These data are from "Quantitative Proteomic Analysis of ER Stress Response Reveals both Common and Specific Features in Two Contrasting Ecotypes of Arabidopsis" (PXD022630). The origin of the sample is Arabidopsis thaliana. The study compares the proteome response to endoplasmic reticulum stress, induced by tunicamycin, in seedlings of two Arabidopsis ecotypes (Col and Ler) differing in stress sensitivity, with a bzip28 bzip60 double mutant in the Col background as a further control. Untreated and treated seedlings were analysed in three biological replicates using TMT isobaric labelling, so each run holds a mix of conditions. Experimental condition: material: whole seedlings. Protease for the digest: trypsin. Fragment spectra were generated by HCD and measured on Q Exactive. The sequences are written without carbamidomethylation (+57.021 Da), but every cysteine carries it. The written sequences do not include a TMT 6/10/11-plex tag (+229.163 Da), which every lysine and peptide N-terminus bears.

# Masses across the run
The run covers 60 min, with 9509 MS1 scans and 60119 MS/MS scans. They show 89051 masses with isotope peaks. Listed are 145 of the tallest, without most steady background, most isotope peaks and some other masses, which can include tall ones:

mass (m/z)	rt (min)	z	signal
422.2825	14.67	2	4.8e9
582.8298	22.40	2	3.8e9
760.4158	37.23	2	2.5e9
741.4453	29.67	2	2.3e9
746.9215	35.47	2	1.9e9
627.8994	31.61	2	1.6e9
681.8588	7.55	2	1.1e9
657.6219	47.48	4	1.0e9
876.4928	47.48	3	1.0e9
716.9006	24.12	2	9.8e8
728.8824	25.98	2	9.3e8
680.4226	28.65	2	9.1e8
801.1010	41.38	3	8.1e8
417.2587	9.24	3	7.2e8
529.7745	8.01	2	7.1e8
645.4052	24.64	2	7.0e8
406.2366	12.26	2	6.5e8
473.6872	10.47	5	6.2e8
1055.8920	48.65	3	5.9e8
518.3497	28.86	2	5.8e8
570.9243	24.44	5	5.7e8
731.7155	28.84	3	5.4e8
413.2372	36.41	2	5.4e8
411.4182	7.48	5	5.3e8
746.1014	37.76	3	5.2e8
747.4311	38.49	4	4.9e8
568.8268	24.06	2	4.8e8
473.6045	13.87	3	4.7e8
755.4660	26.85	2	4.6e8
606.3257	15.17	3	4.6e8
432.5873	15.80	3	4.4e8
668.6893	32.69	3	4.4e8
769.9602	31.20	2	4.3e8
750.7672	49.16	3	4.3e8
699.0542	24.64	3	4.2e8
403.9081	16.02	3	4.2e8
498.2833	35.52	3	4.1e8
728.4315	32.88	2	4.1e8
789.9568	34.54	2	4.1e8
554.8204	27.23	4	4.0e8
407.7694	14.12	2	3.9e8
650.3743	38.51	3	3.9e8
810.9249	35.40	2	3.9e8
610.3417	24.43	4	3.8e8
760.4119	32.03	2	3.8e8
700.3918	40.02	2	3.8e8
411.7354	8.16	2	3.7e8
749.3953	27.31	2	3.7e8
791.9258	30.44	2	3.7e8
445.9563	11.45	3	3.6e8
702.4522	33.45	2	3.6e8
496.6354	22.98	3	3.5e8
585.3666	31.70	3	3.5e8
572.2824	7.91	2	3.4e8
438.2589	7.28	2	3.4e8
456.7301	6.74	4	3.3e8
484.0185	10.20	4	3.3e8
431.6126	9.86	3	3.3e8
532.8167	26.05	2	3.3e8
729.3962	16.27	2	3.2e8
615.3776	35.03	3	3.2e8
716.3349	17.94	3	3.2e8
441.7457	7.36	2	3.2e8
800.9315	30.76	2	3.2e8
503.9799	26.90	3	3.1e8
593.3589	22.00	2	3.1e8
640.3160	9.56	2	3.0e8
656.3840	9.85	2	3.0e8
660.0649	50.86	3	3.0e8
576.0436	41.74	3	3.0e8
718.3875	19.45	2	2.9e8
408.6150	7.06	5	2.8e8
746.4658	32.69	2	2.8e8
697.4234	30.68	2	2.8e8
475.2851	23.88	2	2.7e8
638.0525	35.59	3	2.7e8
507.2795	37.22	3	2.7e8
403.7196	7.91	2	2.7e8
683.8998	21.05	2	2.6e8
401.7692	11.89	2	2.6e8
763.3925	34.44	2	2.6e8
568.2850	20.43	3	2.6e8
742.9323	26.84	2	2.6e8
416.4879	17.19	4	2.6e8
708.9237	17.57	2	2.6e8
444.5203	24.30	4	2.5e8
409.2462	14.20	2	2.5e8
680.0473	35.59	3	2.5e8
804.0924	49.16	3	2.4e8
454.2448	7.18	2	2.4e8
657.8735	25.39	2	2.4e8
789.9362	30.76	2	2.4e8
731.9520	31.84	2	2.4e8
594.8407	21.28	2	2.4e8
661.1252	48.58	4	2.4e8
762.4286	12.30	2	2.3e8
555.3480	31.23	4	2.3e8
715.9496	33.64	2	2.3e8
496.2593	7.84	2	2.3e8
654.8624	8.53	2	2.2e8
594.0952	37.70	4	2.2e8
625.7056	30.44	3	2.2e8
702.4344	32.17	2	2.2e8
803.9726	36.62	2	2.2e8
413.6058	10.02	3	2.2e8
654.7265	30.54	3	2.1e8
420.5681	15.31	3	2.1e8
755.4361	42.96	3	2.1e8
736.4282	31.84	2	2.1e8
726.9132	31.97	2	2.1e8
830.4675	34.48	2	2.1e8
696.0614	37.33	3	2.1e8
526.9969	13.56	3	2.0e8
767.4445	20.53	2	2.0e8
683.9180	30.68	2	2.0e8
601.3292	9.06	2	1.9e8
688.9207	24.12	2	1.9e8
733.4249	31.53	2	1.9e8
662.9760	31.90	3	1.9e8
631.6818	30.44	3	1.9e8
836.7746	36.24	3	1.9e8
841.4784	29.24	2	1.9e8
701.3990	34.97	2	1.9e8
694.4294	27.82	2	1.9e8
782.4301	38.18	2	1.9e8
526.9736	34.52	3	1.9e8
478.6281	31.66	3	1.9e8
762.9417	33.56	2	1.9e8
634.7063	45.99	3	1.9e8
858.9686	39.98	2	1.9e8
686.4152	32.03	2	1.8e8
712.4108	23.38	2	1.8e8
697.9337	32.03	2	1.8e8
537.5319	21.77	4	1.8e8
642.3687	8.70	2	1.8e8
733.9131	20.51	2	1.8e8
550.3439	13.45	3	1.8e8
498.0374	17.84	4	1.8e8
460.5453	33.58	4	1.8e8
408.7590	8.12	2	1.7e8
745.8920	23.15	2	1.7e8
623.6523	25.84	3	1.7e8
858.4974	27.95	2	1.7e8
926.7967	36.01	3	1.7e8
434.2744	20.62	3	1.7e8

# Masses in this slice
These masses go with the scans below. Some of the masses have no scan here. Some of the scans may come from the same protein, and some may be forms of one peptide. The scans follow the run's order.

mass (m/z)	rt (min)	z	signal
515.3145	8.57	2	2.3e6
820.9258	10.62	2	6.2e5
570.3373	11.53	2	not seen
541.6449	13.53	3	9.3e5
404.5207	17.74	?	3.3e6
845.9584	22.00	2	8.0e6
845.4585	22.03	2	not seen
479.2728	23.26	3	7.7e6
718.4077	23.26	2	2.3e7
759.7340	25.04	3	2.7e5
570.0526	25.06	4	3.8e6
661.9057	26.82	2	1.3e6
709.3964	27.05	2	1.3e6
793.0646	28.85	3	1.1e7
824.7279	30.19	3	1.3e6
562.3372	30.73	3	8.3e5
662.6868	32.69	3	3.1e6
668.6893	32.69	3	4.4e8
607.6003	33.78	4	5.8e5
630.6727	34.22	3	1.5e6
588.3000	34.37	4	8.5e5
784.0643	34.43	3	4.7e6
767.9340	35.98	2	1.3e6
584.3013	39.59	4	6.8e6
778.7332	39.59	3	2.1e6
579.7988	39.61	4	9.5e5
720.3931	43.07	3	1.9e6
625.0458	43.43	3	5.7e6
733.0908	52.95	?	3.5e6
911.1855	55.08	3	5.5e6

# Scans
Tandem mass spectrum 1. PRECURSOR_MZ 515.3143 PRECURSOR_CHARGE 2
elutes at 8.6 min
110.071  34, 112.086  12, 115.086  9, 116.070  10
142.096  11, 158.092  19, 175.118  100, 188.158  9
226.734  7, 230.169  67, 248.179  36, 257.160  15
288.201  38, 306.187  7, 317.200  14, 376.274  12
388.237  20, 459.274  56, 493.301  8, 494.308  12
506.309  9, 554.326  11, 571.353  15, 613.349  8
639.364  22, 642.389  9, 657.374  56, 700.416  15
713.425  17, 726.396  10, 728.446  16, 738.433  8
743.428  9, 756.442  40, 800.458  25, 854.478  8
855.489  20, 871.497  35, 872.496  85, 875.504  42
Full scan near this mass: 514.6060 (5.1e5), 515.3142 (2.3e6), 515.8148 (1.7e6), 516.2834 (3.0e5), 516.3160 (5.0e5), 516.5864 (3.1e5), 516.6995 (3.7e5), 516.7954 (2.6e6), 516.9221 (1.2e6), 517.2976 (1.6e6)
Identified fragments: R-NH3 immonium (112.086) | y1-NH3 (158.092) | y1 (175.118) | cleaved tag (230.169) | y2-NH3 (257.160) | b1 (317.200) | b2 (388.237) | b3 (459.274) | precursor-H2O++ (506.309) | y5-NH3 (554.326) | y5 (571.353) | b5-H2O (639.364) | y6 (642.389) | b5 (657.374) | y7 (713.425) | a6 (728.446) | b6-H2O (738.433) | b6 (756.442)
Likeliest peptide: SAAPTVVR (99%)

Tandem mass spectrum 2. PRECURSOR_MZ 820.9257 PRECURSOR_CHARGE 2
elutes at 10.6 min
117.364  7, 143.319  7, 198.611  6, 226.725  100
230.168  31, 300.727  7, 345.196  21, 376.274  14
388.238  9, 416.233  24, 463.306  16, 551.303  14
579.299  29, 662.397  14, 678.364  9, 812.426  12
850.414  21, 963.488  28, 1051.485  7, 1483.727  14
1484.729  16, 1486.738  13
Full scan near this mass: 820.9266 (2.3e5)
Identified fragments: cleaved tag (230.168) | b1 (345.196) | y1 (376.274) | a2 (388.238) | b2 (416.233) | y2 (463.306) | a3 (551.303) | b3 (579.299) | y4 (662.397) | b4 (678.364) | b6 (850.414) | y7 (963.488)
Likeliest peptide: DAYVGDEAQSK (99%)

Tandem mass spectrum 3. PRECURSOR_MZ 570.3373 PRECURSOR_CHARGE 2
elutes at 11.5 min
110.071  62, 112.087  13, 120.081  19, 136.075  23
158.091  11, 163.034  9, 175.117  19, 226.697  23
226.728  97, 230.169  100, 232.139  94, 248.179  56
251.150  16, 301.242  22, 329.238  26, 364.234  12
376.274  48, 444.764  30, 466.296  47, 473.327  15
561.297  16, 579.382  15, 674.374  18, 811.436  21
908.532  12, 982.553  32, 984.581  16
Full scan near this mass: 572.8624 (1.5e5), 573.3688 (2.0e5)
Identified fragments: H immonium (110.071) | R-NH3 immonium (112.087) | y1-NH3 (158.091) | y1 (175.117) | cleaved tag (230.169) | y2 (232.139) | HI internal (251.150) | a1 (301.242) | b1 (329.238) | HIL internal (364.234) | b2 (466.296) | y5 (561.297) | b3 (579.382) | y6 (674.374) | y7 (811.436) | b6 (908.532)
Likeliest peptide: VHILTDGR (99%)

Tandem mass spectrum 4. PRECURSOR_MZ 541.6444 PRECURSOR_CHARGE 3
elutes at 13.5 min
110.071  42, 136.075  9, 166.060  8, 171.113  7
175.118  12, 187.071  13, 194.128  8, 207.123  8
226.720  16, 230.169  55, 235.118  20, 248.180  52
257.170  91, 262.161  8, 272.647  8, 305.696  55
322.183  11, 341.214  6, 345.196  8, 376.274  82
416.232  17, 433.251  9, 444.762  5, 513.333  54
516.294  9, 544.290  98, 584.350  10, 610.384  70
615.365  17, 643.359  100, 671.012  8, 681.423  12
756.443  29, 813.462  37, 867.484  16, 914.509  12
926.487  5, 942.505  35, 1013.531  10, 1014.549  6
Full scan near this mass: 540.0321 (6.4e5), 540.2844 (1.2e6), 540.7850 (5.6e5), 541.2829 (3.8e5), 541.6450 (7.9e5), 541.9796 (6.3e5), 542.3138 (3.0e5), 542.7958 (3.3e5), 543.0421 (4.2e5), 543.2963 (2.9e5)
Identified fragments: H immonium (110.071) | LG internal (171.113) | GE internal (187.071) | PH-CO internal (207.123) | cleaved tag (230.169) | PH internal (235.118) | y2++ (257.170) | y3++ (305.696) | y4++ (341.214) | b1 (345.196) | y1 (376.274) | b2 (416.232) | y2 (513.333) | a3 (516.294) | b3 (544.290) | y3 (610.384) | a4 (615.365) | b4 (643.359) | y4 (681.423) | b5 (756.443) | b6 (813.462) | y6 (867.484) | a7 (914.509) | b7 (942.505)
Likeliest peptide: DAQVLGEAPHK (99%)

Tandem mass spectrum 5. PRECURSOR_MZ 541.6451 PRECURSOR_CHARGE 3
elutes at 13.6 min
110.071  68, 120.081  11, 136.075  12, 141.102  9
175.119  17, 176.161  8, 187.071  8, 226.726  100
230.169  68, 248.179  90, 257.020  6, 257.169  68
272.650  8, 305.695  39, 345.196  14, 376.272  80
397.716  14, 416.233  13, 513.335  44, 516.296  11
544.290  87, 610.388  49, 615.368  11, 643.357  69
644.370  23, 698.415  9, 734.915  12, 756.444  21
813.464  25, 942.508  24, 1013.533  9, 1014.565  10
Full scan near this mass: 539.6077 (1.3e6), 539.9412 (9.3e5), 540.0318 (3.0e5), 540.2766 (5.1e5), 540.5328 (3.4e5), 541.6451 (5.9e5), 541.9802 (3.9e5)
Same precursor as scan 4 and at about the same time. Recurring here: scan 4's b5, b6, b7, y1, y2, y2++, y3 and y3++.
Identified fragments: H immonium (110.071) | GE internal (187.071) | cleaved tag (230.169) | y2++ (257.169) | y3++ (305.695) | b1 (345.196) | y1 (376.272) | b2 (416.233) | y2 (513.335) | a3 (516.296) | b3 (544.290) | y3 (610.388) | a4 (615.368) | b4 (643.357) | b4 iso1 (644.370) | b5 (756.444) | b6 (813.464) | b7 (942.508) | b8 (1013.533)
Likeliest peptide: DAQVLGEAPHK (99%)

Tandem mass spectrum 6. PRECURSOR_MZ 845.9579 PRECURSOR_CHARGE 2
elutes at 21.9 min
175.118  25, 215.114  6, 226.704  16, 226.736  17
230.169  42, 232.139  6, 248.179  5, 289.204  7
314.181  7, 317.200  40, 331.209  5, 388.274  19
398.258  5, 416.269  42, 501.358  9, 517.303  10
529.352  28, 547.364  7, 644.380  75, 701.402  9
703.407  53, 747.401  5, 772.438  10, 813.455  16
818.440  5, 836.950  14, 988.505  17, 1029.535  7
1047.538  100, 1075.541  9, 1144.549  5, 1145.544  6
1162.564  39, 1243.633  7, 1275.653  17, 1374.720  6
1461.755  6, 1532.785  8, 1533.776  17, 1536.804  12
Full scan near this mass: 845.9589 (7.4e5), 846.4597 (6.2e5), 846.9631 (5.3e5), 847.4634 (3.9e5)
Identified fragments: y1 (175.118) | y2-NH3 (215.114) | cleaved tag (230.169) | y2 (232.139) | a1 (289.204) | y3-NH3 (314.181) | b1 (317.200) | y3 (331.209) | a2 (388.274) | b2-H2O (398.258) | b2 (416.269) | a3 (501.358) | y5 (517.303) | b3 (529.352) | b4 (644.380) | b5 (701.402) | y7 (703.407) | b6 (772.438) | y8 (818.440) | precursor-H2O++ (836.950) | b8 (988.505) | y11-H2O (1029.535) | y11 (1047.538) | b9 (1075.541) | y12-H2O (1144.549) | y12-NH3 (1145.544) | y12 (1162.564) | b11-H2O (1243.633) | y13 (1275.653) | y14 (1374.720)
Likeliest peptide: SVLN[+0.9840]GATDSVSVVGR (99%)

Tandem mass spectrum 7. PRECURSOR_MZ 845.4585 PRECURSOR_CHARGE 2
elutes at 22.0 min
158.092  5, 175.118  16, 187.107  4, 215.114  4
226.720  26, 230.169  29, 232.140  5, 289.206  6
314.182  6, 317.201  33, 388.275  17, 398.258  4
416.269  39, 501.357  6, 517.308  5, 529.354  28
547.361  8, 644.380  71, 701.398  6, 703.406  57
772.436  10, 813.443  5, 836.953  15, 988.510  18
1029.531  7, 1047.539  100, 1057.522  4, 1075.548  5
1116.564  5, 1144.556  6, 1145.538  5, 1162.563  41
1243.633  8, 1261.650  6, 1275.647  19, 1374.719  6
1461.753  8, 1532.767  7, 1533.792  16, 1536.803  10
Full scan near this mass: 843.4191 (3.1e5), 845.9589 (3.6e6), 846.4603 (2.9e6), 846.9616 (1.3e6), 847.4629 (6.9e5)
Against scan 6, this peptide measures about 1.00 Da lighter. Recurring here: that scan's b1, b2, b3, y1, y2, y5, y7 and y11.
Identified fragments: y1-NH3 (158.092) | y1 (175.118) | SV internal (187.107) | y2-NH3 (215.114) | cleaved tag (230.169) | y2 (232.140) | a1 (289.206) | y3-NH3 (314.182) | b1 (317.201) | a2 (388.275) | b2-H2O (398.258) | b2 (416.269) | a3 (501.357) | y5 (517.308) | b3 (529.354) | y7 (703.406) | precursor-NH3++ (836.953) | y11-H2O (1029.531) | y11 (1047.539) | b9-NH3 (1057.522) | y12-NH3 (1144.556) | b11-NH3 (1243.633)
Likeliest peptide: SVLNGATDSVSVVGR (90%)

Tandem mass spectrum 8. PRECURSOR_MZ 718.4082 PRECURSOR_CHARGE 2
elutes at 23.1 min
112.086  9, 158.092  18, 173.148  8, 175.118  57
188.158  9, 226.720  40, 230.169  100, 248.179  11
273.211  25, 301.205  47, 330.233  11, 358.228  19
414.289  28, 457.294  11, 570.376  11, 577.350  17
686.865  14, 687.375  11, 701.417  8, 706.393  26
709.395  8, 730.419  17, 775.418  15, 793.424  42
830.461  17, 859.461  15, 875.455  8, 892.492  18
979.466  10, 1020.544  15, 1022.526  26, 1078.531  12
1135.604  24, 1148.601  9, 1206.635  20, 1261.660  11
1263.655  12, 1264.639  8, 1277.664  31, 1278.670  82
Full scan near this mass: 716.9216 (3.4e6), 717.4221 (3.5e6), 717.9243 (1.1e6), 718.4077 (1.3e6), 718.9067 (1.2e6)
Identified fragments: R-NH3 immonium (112.086) | y1-NH3 (158.092) | y1 (175.118) | cleaved tag (230.169) | a1 (273.211) | b1 (301.205) | b2 (414.289) | b3 (577.350) | b4 (706.393) | precursor-H2O++ (709.395) | y6 (730.419) | b5-H2O (775.418) | b5 (793.424) | y7 (859.461) | b6 (892.492) | b7 (1020.544) | y8 (1022.526) | y9 (1135.604) | b8 (1148.601)
Likeliest peptide: ALYESVQQLR (99%)

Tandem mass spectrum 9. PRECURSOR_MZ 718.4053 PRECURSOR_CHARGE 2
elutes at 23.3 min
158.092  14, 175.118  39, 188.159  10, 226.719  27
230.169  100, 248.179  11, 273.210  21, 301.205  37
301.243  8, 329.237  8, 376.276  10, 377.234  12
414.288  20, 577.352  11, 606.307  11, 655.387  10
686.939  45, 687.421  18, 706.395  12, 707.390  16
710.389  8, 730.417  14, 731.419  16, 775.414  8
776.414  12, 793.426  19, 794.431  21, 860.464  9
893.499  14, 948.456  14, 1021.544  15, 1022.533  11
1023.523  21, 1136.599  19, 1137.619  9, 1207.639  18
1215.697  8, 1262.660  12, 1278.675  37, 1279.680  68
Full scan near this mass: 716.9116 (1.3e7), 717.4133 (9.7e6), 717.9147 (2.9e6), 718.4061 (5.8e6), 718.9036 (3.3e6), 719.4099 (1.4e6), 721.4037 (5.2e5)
The same precursor as scan 8 and at about the same time. Recurring here: that scan's b1, b2, b3, b4, b5, y1 and y6.
Identified fragments: y1-NH3 (158.092) | y1 (175.118) | cleaved tag (230.169) | a1 (273.210) | b1 (301.205) | b2 (414.288) | b3 (577.352) | b4 (706.395) | y6 (730.417) | b5-H2O (775.414) | b5 (793.426)
Likeliest peptide: ALYESVQQLR (99%)

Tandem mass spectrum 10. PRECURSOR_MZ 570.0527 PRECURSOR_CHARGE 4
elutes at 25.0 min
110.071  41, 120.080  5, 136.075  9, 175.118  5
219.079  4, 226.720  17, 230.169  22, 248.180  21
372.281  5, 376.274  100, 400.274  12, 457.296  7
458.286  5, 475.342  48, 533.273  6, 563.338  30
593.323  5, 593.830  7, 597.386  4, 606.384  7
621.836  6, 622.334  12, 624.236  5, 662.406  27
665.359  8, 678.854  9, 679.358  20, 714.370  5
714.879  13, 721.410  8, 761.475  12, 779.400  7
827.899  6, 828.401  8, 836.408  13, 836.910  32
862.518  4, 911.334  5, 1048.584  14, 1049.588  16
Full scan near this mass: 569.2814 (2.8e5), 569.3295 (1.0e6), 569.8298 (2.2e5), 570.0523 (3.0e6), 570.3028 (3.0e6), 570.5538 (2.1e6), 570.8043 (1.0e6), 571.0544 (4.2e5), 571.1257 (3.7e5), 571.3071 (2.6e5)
Identified fragments: H immonium (110.071) | Y immonium (136.075) | cleaved tag (230.169) | a2 (372.281) | y1 (376.274) | b2 (400.274) | y2 (475.342) | b3 (563.338) | b9++ (593.323) | b9++ iso1 (593.830) | y3 (606.384) | b10++ (621.836) | b4 (662.406) | b11++ (678.854) | b12++ (714.370) | y4 (721.410) | b5 (761.475) | b14-NH3++ (827.899) | b14-NH3++ iso1 (828.401) | b14++ (836.408) | b6 (862.518) | b8 (1048.584) | b8 iso1 (1049.588)
Likeliest peptide: GIYVVTADHGNAEDMVK (99%)

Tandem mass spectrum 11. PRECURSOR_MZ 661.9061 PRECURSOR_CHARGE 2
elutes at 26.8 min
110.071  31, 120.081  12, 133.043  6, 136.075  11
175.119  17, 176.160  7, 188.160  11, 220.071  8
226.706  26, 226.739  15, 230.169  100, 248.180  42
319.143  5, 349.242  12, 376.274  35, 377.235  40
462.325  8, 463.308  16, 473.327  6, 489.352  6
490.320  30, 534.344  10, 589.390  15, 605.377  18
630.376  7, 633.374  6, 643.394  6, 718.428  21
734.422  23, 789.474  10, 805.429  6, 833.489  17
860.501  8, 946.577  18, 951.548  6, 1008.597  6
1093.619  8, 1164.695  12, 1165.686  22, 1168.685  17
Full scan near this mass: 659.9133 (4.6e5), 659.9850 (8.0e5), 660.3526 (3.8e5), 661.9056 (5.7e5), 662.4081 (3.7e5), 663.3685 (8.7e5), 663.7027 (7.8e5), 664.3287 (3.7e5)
Identified fragments: F immonium (120.081) | cleaved tag (230.169) | a1 (349.242) | y1 (376.274) | b1 (377.235) | a2 (462.325) | y2 (463.308) | b2 (490.320) | y3 (534.344) | b3 (589.390) | y4 (605.377) | b4 (718.428) | y5 (734.422) | b5 (789.474) | y6 (833.489) | b6 (860.501) | y7 (946.577)
Likeliest peptide: FIVEAASK (99%)

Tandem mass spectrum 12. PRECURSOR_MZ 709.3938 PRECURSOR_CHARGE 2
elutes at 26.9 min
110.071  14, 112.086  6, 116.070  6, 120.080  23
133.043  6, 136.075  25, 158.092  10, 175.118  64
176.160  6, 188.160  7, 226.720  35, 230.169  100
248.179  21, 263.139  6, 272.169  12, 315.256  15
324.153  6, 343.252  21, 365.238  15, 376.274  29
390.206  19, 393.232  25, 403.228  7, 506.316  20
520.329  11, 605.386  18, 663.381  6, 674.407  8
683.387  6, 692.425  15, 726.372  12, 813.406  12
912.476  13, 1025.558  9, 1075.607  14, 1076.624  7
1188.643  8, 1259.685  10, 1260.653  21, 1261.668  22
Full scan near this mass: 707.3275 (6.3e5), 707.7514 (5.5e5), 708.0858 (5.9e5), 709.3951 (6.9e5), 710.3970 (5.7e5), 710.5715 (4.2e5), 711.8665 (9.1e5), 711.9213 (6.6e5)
Identified fragments: R-NH3 immonium (112.086) | Y immonium (136.075) | y1-NH3 (158.092) | y1 (175.118) | cleaved tag (230.169) | PPE internal (324.153) | a1 (365.238) | b1 (393.232) | y3 (403.228) | b2 (506.316) | b3 (605.386) | b4-H2O (674.407) | y6 (726.372) | y7 (813.406) | y8 (912.476) | y9 (1025.558)
Likeliest peptide: YLVSPPEIDR (99%)

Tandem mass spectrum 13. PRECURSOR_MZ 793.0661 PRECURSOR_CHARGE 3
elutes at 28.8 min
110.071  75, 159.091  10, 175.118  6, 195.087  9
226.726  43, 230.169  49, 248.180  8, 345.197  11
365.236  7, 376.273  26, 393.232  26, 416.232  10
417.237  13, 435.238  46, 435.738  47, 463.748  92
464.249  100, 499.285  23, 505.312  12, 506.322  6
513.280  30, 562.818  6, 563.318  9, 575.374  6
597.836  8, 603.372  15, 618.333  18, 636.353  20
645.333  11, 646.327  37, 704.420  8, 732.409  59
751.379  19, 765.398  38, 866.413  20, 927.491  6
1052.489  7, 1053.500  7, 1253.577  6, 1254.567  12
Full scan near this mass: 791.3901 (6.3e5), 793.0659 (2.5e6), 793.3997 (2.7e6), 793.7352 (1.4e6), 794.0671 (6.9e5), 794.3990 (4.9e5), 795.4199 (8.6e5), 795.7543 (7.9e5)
Identified fragments: H immonium (110.071) | W immonium (159.091) | HG internal (195.087) | cleaved tag (230.169) | a1 (365.236) | y1 (376.273) | b1 (393.232) | b5++ (435.238) | b5++ iso1 (435.738) | b6++ (463.748) | b6++ iso1 (464.249) | y2 (505.312) | y2 iso1 (506.322) | b7++ (513.280) | b8++ (562.818) | a3 (575.374) | b3 (603.372) | y3-H2O (618.333) | y3 (636.353) | a4 (704.420) | b4 (732.409) | y4 (751.379) | y5 (866.413) | y6 (1052.489) | y6 iso1 (1053.500) | y8 (1253.577)
Likeliest peptide: YPIEHGVVSNWDDMEK (99%)

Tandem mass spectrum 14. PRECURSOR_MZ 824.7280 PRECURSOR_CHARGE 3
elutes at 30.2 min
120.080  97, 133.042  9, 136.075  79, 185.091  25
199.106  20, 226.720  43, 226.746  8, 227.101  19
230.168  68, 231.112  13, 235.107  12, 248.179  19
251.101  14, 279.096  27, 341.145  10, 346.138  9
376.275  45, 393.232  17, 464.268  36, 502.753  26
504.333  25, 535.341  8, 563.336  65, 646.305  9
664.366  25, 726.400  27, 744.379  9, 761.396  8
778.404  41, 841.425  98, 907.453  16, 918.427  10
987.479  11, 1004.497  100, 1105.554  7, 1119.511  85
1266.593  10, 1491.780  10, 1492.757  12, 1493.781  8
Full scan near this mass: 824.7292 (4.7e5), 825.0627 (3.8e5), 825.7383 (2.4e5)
Identified fragments: F immonium (120.080) | C(cam) immonium (133.042) | Y immonium (136.075) | TP internal (199.106) | PE internal (227.101) | cleaved tag (230.168) | YD-CO internal (251.101) | YD internal (279.096) | PEN internal (341.145) | y1 (376.275) | b1 (393.232) | b2 (464.268) | y6++ (502.753) | y2 (504.333) | a3 (535.341) | b3 (563.336) | y3 (664.366) | b4 (726.400) | y4 (778.404) | b5 (841.425) | y5 (907.453) | y6-NH3 (987.479) | b6 (1004.497) | y7 (1105.554) | b7 (1119.511) | b8 (1266.593)
Likeliest peptide: YAVYDYDFTTPENCQK (99%)

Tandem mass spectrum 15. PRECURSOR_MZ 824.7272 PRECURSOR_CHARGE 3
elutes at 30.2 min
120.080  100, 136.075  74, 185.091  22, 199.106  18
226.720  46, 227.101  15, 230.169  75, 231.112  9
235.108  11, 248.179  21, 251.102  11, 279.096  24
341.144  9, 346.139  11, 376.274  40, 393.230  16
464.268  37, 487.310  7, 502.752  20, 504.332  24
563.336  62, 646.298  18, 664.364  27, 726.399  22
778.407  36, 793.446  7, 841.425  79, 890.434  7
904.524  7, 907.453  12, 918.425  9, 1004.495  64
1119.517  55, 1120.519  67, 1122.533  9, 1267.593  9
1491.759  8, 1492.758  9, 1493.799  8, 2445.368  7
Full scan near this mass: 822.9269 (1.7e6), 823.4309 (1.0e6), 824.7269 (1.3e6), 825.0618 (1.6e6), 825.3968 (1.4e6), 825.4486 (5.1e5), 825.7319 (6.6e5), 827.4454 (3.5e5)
The same precursor as scan 14 and at about the same time. Recurring here: that scan's b6, b7, y1, y2, y3, y4, y5 and y6++.
Identified fragments: F immonium (120.080) | Y immonium (136.075) | TP internal (199.106) | PE internal (227.101) | cleaved tag (230.169) | YD-CO internal (251.102) | YD internal (279.096) | PEN internal (341.144) | y1 (376.274) | b1 (393.230) | b2 (464.268) | y2-NH3 (487.310) | y6++ (502.752) | y2 (504.332) | b3 (563.336) | y3 (664.364) | b4 (726.399) | y4 (778.407) | b5 (841.425) | y5 (907.453) | b6 (1004.495) | b7 (1119.517) | b7 iso1 (1120.519)
Likeliest peptide: YAVYDYDFTTPENCQK (99%)

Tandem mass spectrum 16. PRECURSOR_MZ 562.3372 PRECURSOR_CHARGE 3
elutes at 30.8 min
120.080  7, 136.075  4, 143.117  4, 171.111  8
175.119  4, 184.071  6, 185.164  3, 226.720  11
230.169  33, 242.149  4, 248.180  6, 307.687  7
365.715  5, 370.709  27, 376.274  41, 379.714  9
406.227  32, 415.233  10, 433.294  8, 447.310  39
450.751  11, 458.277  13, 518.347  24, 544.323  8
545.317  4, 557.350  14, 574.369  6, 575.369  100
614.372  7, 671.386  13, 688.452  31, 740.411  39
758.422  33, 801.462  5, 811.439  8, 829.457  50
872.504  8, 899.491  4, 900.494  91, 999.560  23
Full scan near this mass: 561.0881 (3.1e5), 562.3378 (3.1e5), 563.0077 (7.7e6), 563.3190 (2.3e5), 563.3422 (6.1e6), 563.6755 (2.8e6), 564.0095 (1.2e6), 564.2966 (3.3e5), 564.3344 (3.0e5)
Identified fragments: nothing assigned
Likeliest peptide: no peptide assigned
A peptide near this m/z would explain some peaks: IDVGGSAAVLGAAK, 3+, precursor 563.01. Ions: y1 (376.274) | y2 (447.310) | b2 (458.277) | y3 (518.347) | b3 (557.350) | y4 (575.369) | b4 (614.372) | b5 (671.386) | y5 (688.452) | b6 (758.422) | b7 (829.457) | b8 (900.494) | b9 (999.560)

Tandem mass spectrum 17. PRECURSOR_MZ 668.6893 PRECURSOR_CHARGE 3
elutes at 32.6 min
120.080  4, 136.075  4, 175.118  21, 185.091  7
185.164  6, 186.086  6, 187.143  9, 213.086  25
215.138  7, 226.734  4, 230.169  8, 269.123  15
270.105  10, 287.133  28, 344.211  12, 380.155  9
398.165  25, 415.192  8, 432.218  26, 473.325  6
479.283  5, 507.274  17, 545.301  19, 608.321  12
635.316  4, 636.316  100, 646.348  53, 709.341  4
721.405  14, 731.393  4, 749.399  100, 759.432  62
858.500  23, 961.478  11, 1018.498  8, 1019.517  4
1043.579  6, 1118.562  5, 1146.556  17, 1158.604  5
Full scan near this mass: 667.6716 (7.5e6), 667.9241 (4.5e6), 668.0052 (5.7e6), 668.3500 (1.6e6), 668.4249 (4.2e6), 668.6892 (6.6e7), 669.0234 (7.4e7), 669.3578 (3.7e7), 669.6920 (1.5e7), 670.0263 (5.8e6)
Identified fragments: Y immonium (136.075) | y1 (175.118) | PD-CO internal (185.091) | GQ internal (186.086) | IT-CO internal (187.143) | PD internal (213.086) | IT internal (215.138) | cleaved tag (230.169) | PDG internal (270.105) | y2-NH3 (287.133) | b1 (344.211) | PDGQ internal (398.165) | y4-NH3 (415.192) | y4 (432.218) | a2 (479.283) | b2 (507.274) | y5 (545.301) | a3 (608.321) | b3 (636.316) | y6 (646.348) | a4 (721.405) | b4-H2O (731.393) | b4 (749.399) | y7 (759.432) | y8 (858.500) | b6 (961.478) | b7 (1018.498) | b7 iso1 (1019.517) | y10 (1043.579) | a8 (1118.562) | b8 (1146.556) | y11 (1158.604)
Likeliest peptide: NYELPDGQVITIGAER (99%)

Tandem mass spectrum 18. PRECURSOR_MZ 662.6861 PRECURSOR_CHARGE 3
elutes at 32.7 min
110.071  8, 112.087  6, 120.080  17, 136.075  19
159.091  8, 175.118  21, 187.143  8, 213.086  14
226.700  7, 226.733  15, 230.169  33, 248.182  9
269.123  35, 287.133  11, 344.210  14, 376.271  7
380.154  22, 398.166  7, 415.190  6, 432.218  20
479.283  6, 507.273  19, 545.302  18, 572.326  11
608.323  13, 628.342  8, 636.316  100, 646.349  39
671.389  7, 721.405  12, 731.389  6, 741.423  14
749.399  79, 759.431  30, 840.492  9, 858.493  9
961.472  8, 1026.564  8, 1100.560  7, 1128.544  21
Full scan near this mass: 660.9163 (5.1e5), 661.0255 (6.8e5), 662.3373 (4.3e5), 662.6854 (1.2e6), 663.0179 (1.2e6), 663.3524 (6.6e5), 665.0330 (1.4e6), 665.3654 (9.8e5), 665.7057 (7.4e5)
Compared with scan 17, this peptide measures about 18.01 Da lighter. Recurring here: that scan's b3, b4, y1, y4, y5, y6, y7 and y8. Shifted by that mass: scan 17's b8 to 1128.544.
Identified fragments: R-NH3 immonium (112.087) | Y immonium (136.075) | y1 (175.118) | cleaved tag (230.169) | y2-NH3 (287.133) | b1 (344.210) | PD[-18.0106]GQ internal (380.154) | y4-NH3 (415.190) | y4 (432.218) | a2 (479.283) | b2 (507.273) | y5 (545.302) | a3 (608.323) | y6-H2O (628.342) | b3 (636.316) | y6 (646.349) | a4 (721.405) | b4-H2O (731.389) | y7-H2O (741.423) | b4 (749.399) | y7 (759.431) | y8-H2O (840.492) | y8 (858.493) | a8 (1100.560) | b8 (1128.544)
Likeliest peptide: NYELPD[-18.0106]GQVITIGAER (70%) / NYELPDGQVIT[-18.0106]IGAER (5%) / none of these (25%)
Same sequence; the site is what is uncertain.

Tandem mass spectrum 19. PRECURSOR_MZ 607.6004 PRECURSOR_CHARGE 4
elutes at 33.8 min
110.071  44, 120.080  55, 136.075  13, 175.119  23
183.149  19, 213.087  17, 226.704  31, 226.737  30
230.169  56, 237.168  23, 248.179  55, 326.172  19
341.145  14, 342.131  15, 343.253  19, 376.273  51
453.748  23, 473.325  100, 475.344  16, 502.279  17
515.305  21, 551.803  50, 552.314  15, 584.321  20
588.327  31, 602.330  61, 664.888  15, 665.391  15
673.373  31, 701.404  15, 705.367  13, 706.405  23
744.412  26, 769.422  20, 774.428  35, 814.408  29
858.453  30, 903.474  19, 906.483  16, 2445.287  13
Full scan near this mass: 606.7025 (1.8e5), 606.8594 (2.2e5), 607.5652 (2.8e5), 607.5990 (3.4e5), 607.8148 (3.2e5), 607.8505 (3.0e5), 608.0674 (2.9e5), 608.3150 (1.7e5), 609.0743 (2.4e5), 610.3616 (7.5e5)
Identified fragments: H immonium (110.071) | cleaved tag (230.169) | y2++ (237.168) | PLN[+0.9840] internal (326.172) | b1 (343.253) | y1 (376.273) | b6++ (453.748) | y2 (473.325) | b7++ (502.279) | b8++ (551.803) | b8++ iso1 (552.314) | b10++ (664.888) | b10++ iso1 (665.391) | b11-H2O++ (706.405) | b5 (769.422) | b6 (906.483)
Likeliest peptide: IAPEEHPVLLTEAPLN[+0.9840]PK (85%) / none of these (15%)

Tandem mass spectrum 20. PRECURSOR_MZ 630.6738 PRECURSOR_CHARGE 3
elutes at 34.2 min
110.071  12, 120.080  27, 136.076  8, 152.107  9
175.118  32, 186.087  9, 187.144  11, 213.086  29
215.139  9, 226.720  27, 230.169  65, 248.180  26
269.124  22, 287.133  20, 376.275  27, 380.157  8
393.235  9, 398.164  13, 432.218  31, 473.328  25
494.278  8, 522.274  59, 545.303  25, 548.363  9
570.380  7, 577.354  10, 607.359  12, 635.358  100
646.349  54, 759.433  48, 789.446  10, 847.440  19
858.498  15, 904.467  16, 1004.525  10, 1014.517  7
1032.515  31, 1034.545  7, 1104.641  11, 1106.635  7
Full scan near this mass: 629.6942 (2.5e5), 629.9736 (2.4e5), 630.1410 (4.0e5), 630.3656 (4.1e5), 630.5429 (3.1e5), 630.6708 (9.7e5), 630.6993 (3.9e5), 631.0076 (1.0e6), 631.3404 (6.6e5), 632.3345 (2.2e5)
Compared with scan 17, this peptide measures about 114.05 Da lighter. Recurring here: scan 17's y1, y4, y5, y6, y7 and y8. Moved by the same mass: scan 17's b2 to 393.235 (b1 here), b3 to 522.274 (b2 here), b4 to 635.358 (b3 here), b6 to 847.440 (b5 here), b7 to 904.467 (b6 here).
Identified fragments: Y immonium (136.076) | y1 (175.118) | GQ internal (186.087) | IT-CO internal (187.144) | PD internal (213.086) | IT internal (215.139) | cleaved tag (230.169) | y2-NH3 (287.133) | b1 (393.235) | PDGQ internal (398.164) | y4 (432.218) | a2 (494.278) | b2 (522.274) | y5 (545.303) | a3 (607.359) | b3 (635.358) | y6 (646.349) | y7 (759.433) | b5 (847.440) | y8 (858.498) | b6 (904.467) | a7 (1004.525) | b7 (1032.515)
Likeliest peptide: YELPDGQVITIGAER (99%)

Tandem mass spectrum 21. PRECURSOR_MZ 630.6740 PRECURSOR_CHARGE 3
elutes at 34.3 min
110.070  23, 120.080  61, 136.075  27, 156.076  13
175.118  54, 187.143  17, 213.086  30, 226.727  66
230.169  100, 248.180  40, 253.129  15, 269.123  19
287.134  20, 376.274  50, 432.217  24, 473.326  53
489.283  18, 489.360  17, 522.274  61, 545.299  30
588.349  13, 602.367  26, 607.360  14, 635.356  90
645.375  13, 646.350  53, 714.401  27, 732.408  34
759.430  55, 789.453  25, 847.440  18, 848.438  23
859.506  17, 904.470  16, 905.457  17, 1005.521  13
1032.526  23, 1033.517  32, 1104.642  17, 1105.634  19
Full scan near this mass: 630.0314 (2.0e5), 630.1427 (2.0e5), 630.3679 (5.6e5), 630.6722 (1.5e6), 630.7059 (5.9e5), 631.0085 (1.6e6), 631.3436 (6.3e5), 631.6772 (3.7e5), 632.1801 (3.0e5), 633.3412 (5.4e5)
The same precursor as scan 20 and at about the same time. The peaks in common include scan 20's b5, b6, b7, y1, y4, y5, y6 and y7.
Identified fragments: Y immonium (136.075) | y1 (175.118) | PD internal (213.086) | cleaved tag (230.169) | y2-NH3 (287.134) | y4 (432.217) | b2 (522.274) | y5 (545.299) | a3 (607.360) | b3 (635.356) | y6 (646.350) | b4-H2O (714.401) | b4 (732.408) | y7 (759.430) | b5 (847.440) | b6 (904.470) | b7 (1032.526)
Likeliest peptide: YELPDGQVITIGAER (99%)

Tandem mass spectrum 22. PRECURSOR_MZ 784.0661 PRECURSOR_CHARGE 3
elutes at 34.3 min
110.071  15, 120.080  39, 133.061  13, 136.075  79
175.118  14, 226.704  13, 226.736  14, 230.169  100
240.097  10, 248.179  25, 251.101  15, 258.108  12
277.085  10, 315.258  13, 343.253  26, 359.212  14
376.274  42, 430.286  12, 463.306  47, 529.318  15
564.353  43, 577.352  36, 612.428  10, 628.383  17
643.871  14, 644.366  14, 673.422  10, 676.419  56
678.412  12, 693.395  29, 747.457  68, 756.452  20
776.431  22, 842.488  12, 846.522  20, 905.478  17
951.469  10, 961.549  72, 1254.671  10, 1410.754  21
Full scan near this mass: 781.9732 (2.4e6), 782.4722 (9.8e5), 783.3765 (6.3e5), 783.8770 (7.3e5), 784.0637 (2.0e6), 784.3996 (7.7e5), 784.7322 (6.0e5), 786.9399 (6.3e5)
Identified fragments: F immonium (120.080) | Y immonium (136.075) | cleaved tag (230.169) | EQ-H2O internal (240.097) | EQ internal (258.108) | EM[+15.9949] internal (277.085) | a1 (315.258) | b1 (343.253) | y1 (376.274) | b2 (430.286) | y2 (463.306) | y3 (564.353) | b3 (577.352) | b4 (676.419) | y4 (693.395) | b5 (747.457) | y5-CH4SO (776.431) | b6 (846.522) | y6-CH4SO (905.478) | y6-H2O (951.469) | b7 (961.549)
Likeliest peptide: LSFVAVDYEQEM[+15.9949]ETSK (99%)

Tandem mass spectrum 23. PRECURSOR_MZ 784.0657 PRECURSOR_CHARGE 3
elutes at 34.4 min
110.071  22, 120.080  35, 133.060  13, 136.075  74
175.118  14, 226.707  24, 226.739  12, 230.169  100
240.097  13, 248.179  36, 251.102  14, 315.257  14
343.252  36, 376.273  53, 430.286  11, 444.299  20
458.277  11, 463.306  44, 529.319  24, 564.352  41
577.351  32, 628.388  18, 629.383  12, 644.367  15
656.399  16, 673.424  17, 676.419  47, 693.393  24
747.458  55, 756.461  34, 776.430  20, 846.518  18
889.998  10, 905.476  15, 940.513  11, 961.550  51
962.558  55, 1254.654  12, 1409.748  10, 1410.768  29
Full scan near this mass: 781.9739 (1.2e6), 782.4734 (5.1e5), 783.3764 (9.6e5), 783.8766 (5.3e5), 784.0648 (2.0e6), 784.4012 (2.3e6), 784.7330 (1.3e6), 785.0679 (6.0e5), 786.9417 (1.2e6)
The same precursor as scan 22 and at about the same time. The peaks in common include that scan's b4, b5, b6, b7, y1, y2, y3 and y4.
Identified fragments: F immonium (120.080) | Y immonium (136.075) | cleaved tag (230.169) | a1 (315.257) | b1 (343.252) | y1 (376.273) | b2 (430.286) | y2 (463.306) | y3 (564.352) | b3 (577.351) | b4 (676.419) | y4 (693.393) | b5 (747.458) | y5-CH4SO (776.430) | b6 (846.518) | y6-CH4SO (905.476) | b7 (961.550) | b7 iso1 (962.558)
Likeliest peptide: LSFVAVDYEQEM[+15.9949]ETSK (99%)

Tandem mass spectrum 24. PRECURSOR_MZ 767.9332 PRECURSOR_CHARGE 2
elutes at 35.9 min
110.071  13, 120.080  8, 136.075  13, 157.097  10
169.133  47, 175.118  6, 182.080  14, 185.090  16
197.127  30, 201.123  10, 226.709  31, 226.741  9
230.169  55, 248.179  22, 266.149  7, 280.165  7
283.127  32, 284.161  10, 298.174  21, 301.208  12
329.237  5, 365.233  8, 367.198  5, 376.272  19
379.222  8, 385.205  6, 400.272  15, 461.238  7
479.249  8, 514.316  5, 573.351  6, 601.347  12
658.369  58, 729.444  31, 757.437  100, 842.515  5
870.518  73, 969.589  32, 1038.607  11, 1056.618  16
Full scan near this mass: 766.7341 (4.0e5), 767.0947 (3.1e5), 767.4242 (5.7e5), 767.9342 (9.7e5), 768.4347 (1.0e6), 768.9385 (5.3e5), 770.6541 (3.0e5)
Identified fragments: Y immonium (136.075) | VG internal (157.097) | PV-CO internal (169.133) | y1 (182.080) | SP internal (185.090) | PV internal (197.127) | VT internal (201.123) | cleaved tag (230.169) | VSP-H2O internal (266.149) | PVT-H2O internal (280.165) | y2 (283.127) | VSP internal (284.161) | PVT internal (298.174) | b1 (301.208) | SPVT internal (385.205) | b2 (400.272) | y4-H2O (461.238) | y4 (479.249) | b4 (514.316) | a5 (573.351) | b5 (601.347) | b6 (658.369) | a7 (729.444) | b7 (757.437) | a8 (842.515) | b8 (870.518) | b9 (969.589) | b10-H2O (1038.607) | b10 (1056.618)
Likeliest peptide: AVGGSGVLVSPVTY (99%)

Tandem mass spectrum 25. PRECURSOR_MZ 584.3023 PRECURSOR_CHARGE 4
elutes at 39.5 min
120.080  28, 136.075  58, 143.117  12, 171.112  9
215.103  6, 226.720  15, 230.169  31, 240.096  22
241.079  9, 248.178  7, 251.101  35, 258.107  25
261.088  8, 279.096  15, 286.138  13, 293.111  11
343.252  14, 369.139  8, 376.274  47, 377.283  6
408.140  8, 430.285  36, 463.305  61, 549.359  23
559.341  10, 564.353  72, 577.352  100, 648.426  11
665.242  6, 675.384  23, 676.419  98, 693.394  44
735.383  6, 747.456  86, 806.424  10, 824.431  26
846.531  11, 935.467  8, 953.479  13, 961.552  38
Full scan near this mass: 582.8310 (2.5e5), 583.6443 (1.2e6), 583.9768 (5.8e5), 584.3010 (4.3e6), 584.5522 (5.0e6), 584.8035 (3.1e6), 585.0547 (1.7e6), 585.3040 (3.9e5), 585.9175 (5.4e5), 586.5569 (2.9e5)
Compared with scan 23, the neutral mass is about 16.00 Da lighter. Shared peaks include that scan's b4, b5, b6, b7, y1, y2, y3 and y4.
Identified fragments: F immonium (120.080) | Y immonium (136.075) | VA-CO internal (143.117) | VA internal (171.112) | VD internal (215.103) | cleaved tag (230.169) | EQ-H2O internal (240.096) | DY-CO internal (251.101) | EQ internal (258.107) | EM internal (261.088) | DY internal (279.096) | AVD internal (286.138) | YE internal (293.111) | b1 (343.252) | y1 (376.274) | y1 iso1 (377.283) | DYE internal (408.140) | b2 (430.285) | y2 (463.305) | a3 (549.359) | b3-H2O (559.341) | y3 (564.353) | b3 (577.352) | a4 (648.426) | y4-H2O (675.384) | b4 (676.419) | y4 (693.394) | b5 (747.456) | y5-H2O (806.424) | y5 (824.431) | b6 (846.531) | y6-H2O (935.467) | y6 (953.479) | b7 (961.552)
Likeliest peptide: LSFVAVDYEQEMETSK (99%)

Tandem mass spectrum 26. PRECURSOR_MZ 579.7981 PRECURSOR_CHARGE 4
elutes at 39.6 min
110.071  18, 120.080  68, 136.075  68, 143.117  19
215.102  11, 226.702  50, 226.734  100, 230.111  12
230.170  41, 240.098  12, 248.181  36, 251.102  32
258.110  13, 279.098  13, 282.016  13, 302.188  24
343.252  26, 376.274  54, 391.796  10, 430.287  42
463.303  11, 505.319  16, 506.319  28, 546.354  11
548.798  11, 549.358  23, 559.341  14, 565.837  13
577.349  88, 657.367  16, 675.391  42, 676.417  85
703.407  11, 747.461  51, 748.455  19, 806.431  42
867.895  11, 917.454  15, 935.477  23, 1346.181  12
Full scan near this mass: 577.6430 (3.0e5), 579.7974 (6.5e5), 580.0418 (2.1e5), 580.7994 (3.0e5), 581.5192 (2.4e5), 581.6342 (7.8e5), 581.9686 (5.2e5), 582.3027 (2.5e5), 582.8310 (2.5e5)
Relative to scan 25, this peptide measures about 18.02 Da lighter. The peaks in common include that scan's b1, b2, b3, b4, b5, y1 and y2. Shifted by that mass: scan 25's y4 to 675.391, y5 to 806.431, y6 to 935.477.
Identified fragments: F immonium (120.080) | Y immonium (136.075) | VD internal (215.102) | EQ-CO internal (230.111) | cleaved tag (230.170) | EQ-H2O internal (240.098) | DY-CO internal (251.102) | EQ internal (258.110) | DY internal (279.098) | b1 (343.252) | y1 (376.274) | b2 (430.287) | y2 (463.303) | y3 (546.354) | a3 (549.358) | b3-H2O (559.341) | b3 (577.349) | y4-H2O (657.367) | y4 (675.391) | b4 (676.417) | b5 (747.461) | b5 iso1 (748.455) | y5 (806.431) | y6-H2O (917.454) | y6 (935.477)
Likeliest peptide: LSFVAVDYEQEMET[-18.0106]SK (75%) / LSFVAVDYEQEME[-18.0106]TSK (10%) / LSFVAVDYEQEMETS[-18.0106]K (5%)
Same sequence; the site is what is uncertain.

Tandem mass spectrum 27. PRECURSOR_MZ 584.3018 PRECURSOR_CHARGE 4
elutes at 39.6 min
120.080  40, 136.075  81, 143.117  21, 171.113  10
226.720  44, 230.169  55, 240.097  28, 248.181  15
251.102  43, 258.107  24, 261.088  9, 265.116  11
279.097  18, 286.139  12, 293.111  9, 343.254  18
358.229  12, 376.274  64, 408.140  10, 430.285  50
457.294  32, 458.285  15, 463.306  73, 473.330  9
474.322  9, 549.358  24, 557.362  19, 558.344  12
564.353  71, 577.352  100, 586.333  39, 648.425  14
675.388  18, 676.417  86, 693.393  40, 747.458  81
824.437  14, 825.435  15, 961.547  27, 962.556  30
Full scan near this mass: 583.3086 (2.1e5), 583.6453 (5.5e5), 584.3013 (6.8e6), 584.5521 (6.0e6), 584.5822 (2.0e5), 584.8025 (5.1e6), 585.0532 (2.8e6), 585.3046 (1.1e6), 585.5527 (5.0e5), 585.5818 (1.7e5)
The same precursor as scan 25 and at about the same time. Shared peaks include that scan's b4, b5, b7, y1, y2, y3, y4 and y5.
Identified fragments: F immonium (120.080) | Y immonium (136.075) | VA-CO internal (143.117) | VA internal (171.113) | cleaved tag (230.169) | EQ-H2O internal (240.097) | DY-CO internal (251.102) | EQ internal (258.107) | EM internal (261.088) | YE-CO internal (265.116) | DY internal (279.097) | AVD internal (286.139) | YE internal (293.111) | b1 (343.254) | y1 (376.274) | DYE internal (408.140) | b2 (430.285) | y2 (463.306) | a3 (549.358) | y3 (564.353) | b3 (577.352) | a4 (648.425) | y4-H2O (675.388) | b4 (676.417) | y4 (693.393) | b5 (747.458) | y5 (824.437) | y5 iso1 (825.435) | b7 (961.547) | b7 iso1 (962.556)
Likeliest peptide: LSFVAVDYEQEMETSK (99%)

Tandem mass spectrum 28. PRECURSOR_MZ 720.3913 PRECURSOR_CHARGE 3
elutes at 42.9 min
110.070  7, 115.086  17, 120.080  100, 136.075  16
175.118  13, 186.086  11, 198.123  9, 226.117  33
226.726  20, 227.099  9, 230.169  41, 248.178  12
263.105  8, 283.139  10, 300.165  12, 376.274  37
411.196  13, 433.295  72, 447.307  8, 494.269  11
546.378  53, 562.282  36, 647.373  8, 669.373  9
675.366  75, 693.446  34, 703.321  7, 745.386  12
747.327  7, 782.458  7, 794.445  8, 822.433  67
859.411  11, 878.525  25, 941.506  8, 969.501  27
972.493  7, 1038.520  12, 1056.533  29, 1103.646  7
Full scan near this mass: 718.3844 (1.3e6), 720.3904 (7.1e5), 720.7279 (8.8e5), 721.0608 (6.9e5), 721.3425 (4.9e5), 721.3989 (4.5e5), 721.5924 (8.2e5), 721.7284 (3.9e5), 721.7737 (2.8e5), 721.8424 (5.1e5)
Identified fragments: F immonium (120.080) | QG internal (186.086) | PQ-CO internal (198.123) | PQ internal (226.117) | cleaved tag (230.169) | PQG internal (283.139) | y1 (376.274) | PQGQ internal (411.196) | y2 (433.295) | y3 (546.378) | b3 (562.282) | a4 (647.373) | y10++ (669.373) | b4 (675.366) | y4 (693.446) | a5 (794.445) | b5 (822.433) | y6 (878.525) | a6 (941.506) | b6 (969.501) | b7-H2O (1038.520) | b7 (1056.533)
Likeliest peptide: CTALFFSPQGQFLGK (99%)

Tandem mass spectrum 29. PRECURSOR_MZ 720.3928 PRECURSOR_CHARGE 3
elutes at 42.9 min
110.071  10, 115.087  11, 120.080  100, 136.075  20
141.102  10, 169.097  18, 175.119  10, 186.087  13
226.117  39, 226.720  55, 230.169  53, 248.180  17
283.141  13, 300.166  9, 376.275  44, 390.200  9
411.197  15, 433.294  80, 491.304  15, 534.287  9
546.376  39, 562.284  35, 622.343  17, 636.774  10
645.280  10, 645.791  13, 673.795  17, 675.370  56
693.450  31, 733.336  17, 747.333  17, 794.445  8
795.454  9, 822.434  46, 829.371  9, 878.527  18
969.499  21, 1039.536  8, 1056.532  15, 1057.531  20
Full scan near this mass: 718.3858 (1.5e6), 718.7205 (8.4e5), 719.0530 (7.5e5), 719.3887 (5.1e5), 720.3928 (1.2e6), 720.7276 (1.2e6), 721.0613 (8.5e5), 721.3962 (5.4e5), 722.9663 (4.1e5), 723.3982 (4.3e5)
Same precursor as scan 28 and at about the same time. Recurring here: that scan's b5, b6, b7, y1, y2, y3, y4 and y6.
Identified fragments: F immonium (120.080) | QG internal (186.087) | PQ internal (226.117) | cleaved tag (230.169) | PQG internal (283.141) | y1 (376.275) | b1 (390.200) | PQGQ internal (411.197) | y2 (433.294) | a3 (534.287) | y3 (546.376) | b3 (562.284) | b4 (675.370) | y4 (693.450) | a5 (794.445) | b5 (822.434) | y6 (878.527) | b6 (969.499) | b7 (1056.532)
Likeliest peptide: CTALFFSPQGQFLGK (99%)

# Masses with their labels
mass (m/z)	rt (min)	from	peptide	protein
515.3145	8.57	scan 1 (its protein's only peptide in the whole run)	SAAPTVVR	ELF5 (rests on one peptide)
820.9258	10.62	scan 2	DAYVGDEAQSK	ACT8 (or a close relative)
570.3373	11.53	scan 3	VHILTDGR	PGM1 (or a close relative)
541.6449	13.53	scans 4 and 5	DAQVLGEAPHK	PGM1 (or a close relative)
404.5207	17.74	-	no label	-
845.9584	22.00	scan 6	SVLN[+0.9840]GATDSVSVVGR	HISN1B
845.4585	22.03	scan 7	SVLNGATDSVSVVGR	HISN1B
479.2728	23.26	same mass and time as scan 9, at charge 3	ALYESVQQLR	HISN1B
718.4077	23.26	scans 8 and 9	ALYESVQQLR	HISN1B
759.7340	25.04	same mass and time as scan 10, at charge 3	GIYVVTADHGNAEDMVK	PGM1 (or a close relative)
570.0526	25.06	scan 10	GIYVVTADHGNAEDMVK	PGM1 (or a close relative)
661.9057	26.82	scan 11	FIVEAASK	NIT3 (or a close relative)
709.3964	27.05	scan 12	YLVSPPEIDR	PGM1
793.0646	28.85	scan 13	YPIEHGVVSNWDDMEK	ACT8 (or a close relative)
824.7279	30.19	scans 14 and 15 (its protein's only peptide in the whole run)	YAVYDYDFTTPENCQK	ADF10 (rests on one peptide)
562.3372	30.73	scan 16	no label	-
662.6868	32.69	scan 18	NYELPD[-18.0106]GQVITIGAER (uncertain)	ACT8 (or a close relative), if the peptide is right
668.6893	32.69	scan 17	NYELPDGQVITIGAER	ACT8 (or a close relative)
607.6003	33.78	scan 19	IAPEEHPVLLTEAPLN[+0.9840]PK	ACT8 (or a close relative)
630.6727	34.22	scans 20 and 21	YELPDGQVITIGAER	ACT8 (or a close relative)
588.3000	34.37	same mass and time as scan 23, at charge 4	LSFVAVDYEQEM[+15.9949]ETSK	ACT8 (or a close relative)
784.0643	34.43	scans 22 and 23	LSFVAVDYEQEM[+15.9949]ETSK	ACT8 (or a close relative)
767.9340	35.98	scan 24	AVGGSGVLVSPVTY	HISN1B
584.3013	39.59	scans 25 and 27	LSFVAVDYEQEMETSK	ACT8 (or a close relative)
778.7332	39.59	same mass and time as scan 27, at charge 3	LSFVAVDYEQEMETSK	ACT8 (or a close relative)
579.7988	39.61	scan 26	LSFVAVDYEQEMET[-18.0106]SK (site uncertain)	ACT8 (or a close relative)
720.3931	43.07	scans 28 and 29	CTALFFSPQGQFLGK	NIT3 (or a close relative)
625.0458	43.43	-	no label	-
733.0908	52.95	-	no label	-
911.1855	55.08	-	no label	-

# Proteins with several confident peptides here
- Scans 2, 13, 17, 19, 20, 21, 22, 23, 25, 26 and 27: 6 peptides of Actin-8 (ACT8, Q96293). These scans cover residues 53-63, 71-86, 98-115, 218-233 and 241-256 of its 377 residues. Each could also come from a close relative. Scan 18 may belong here too.
- Scans 3, 4, 5, 10 and 12: 4 peptides of 2,3-bisphosphoglycerate-independent phosphoglycerate mutase 1 (PGM1, O04499). These scans cover residues 162-169, 225-235, 330-339 and 463-479 of its 557 residues. 3 of the peptides could also come from a close relative.
- Scans 6, 7, 8, 9 and 24: 3 peptides of ATP phosphoribosyltransferase 2, chloroplastic (HISN1B, Q8GSJ1). These scans cover residues 63-77 and 372-395 of its 413 residues.
- Scans 11, 28 and 29: 2 peptides of Nitrilase 3 (NIT3, P46010). These scans cover residues 49-56 and 135-149 of its 346 residues. Each could also come from a close relative.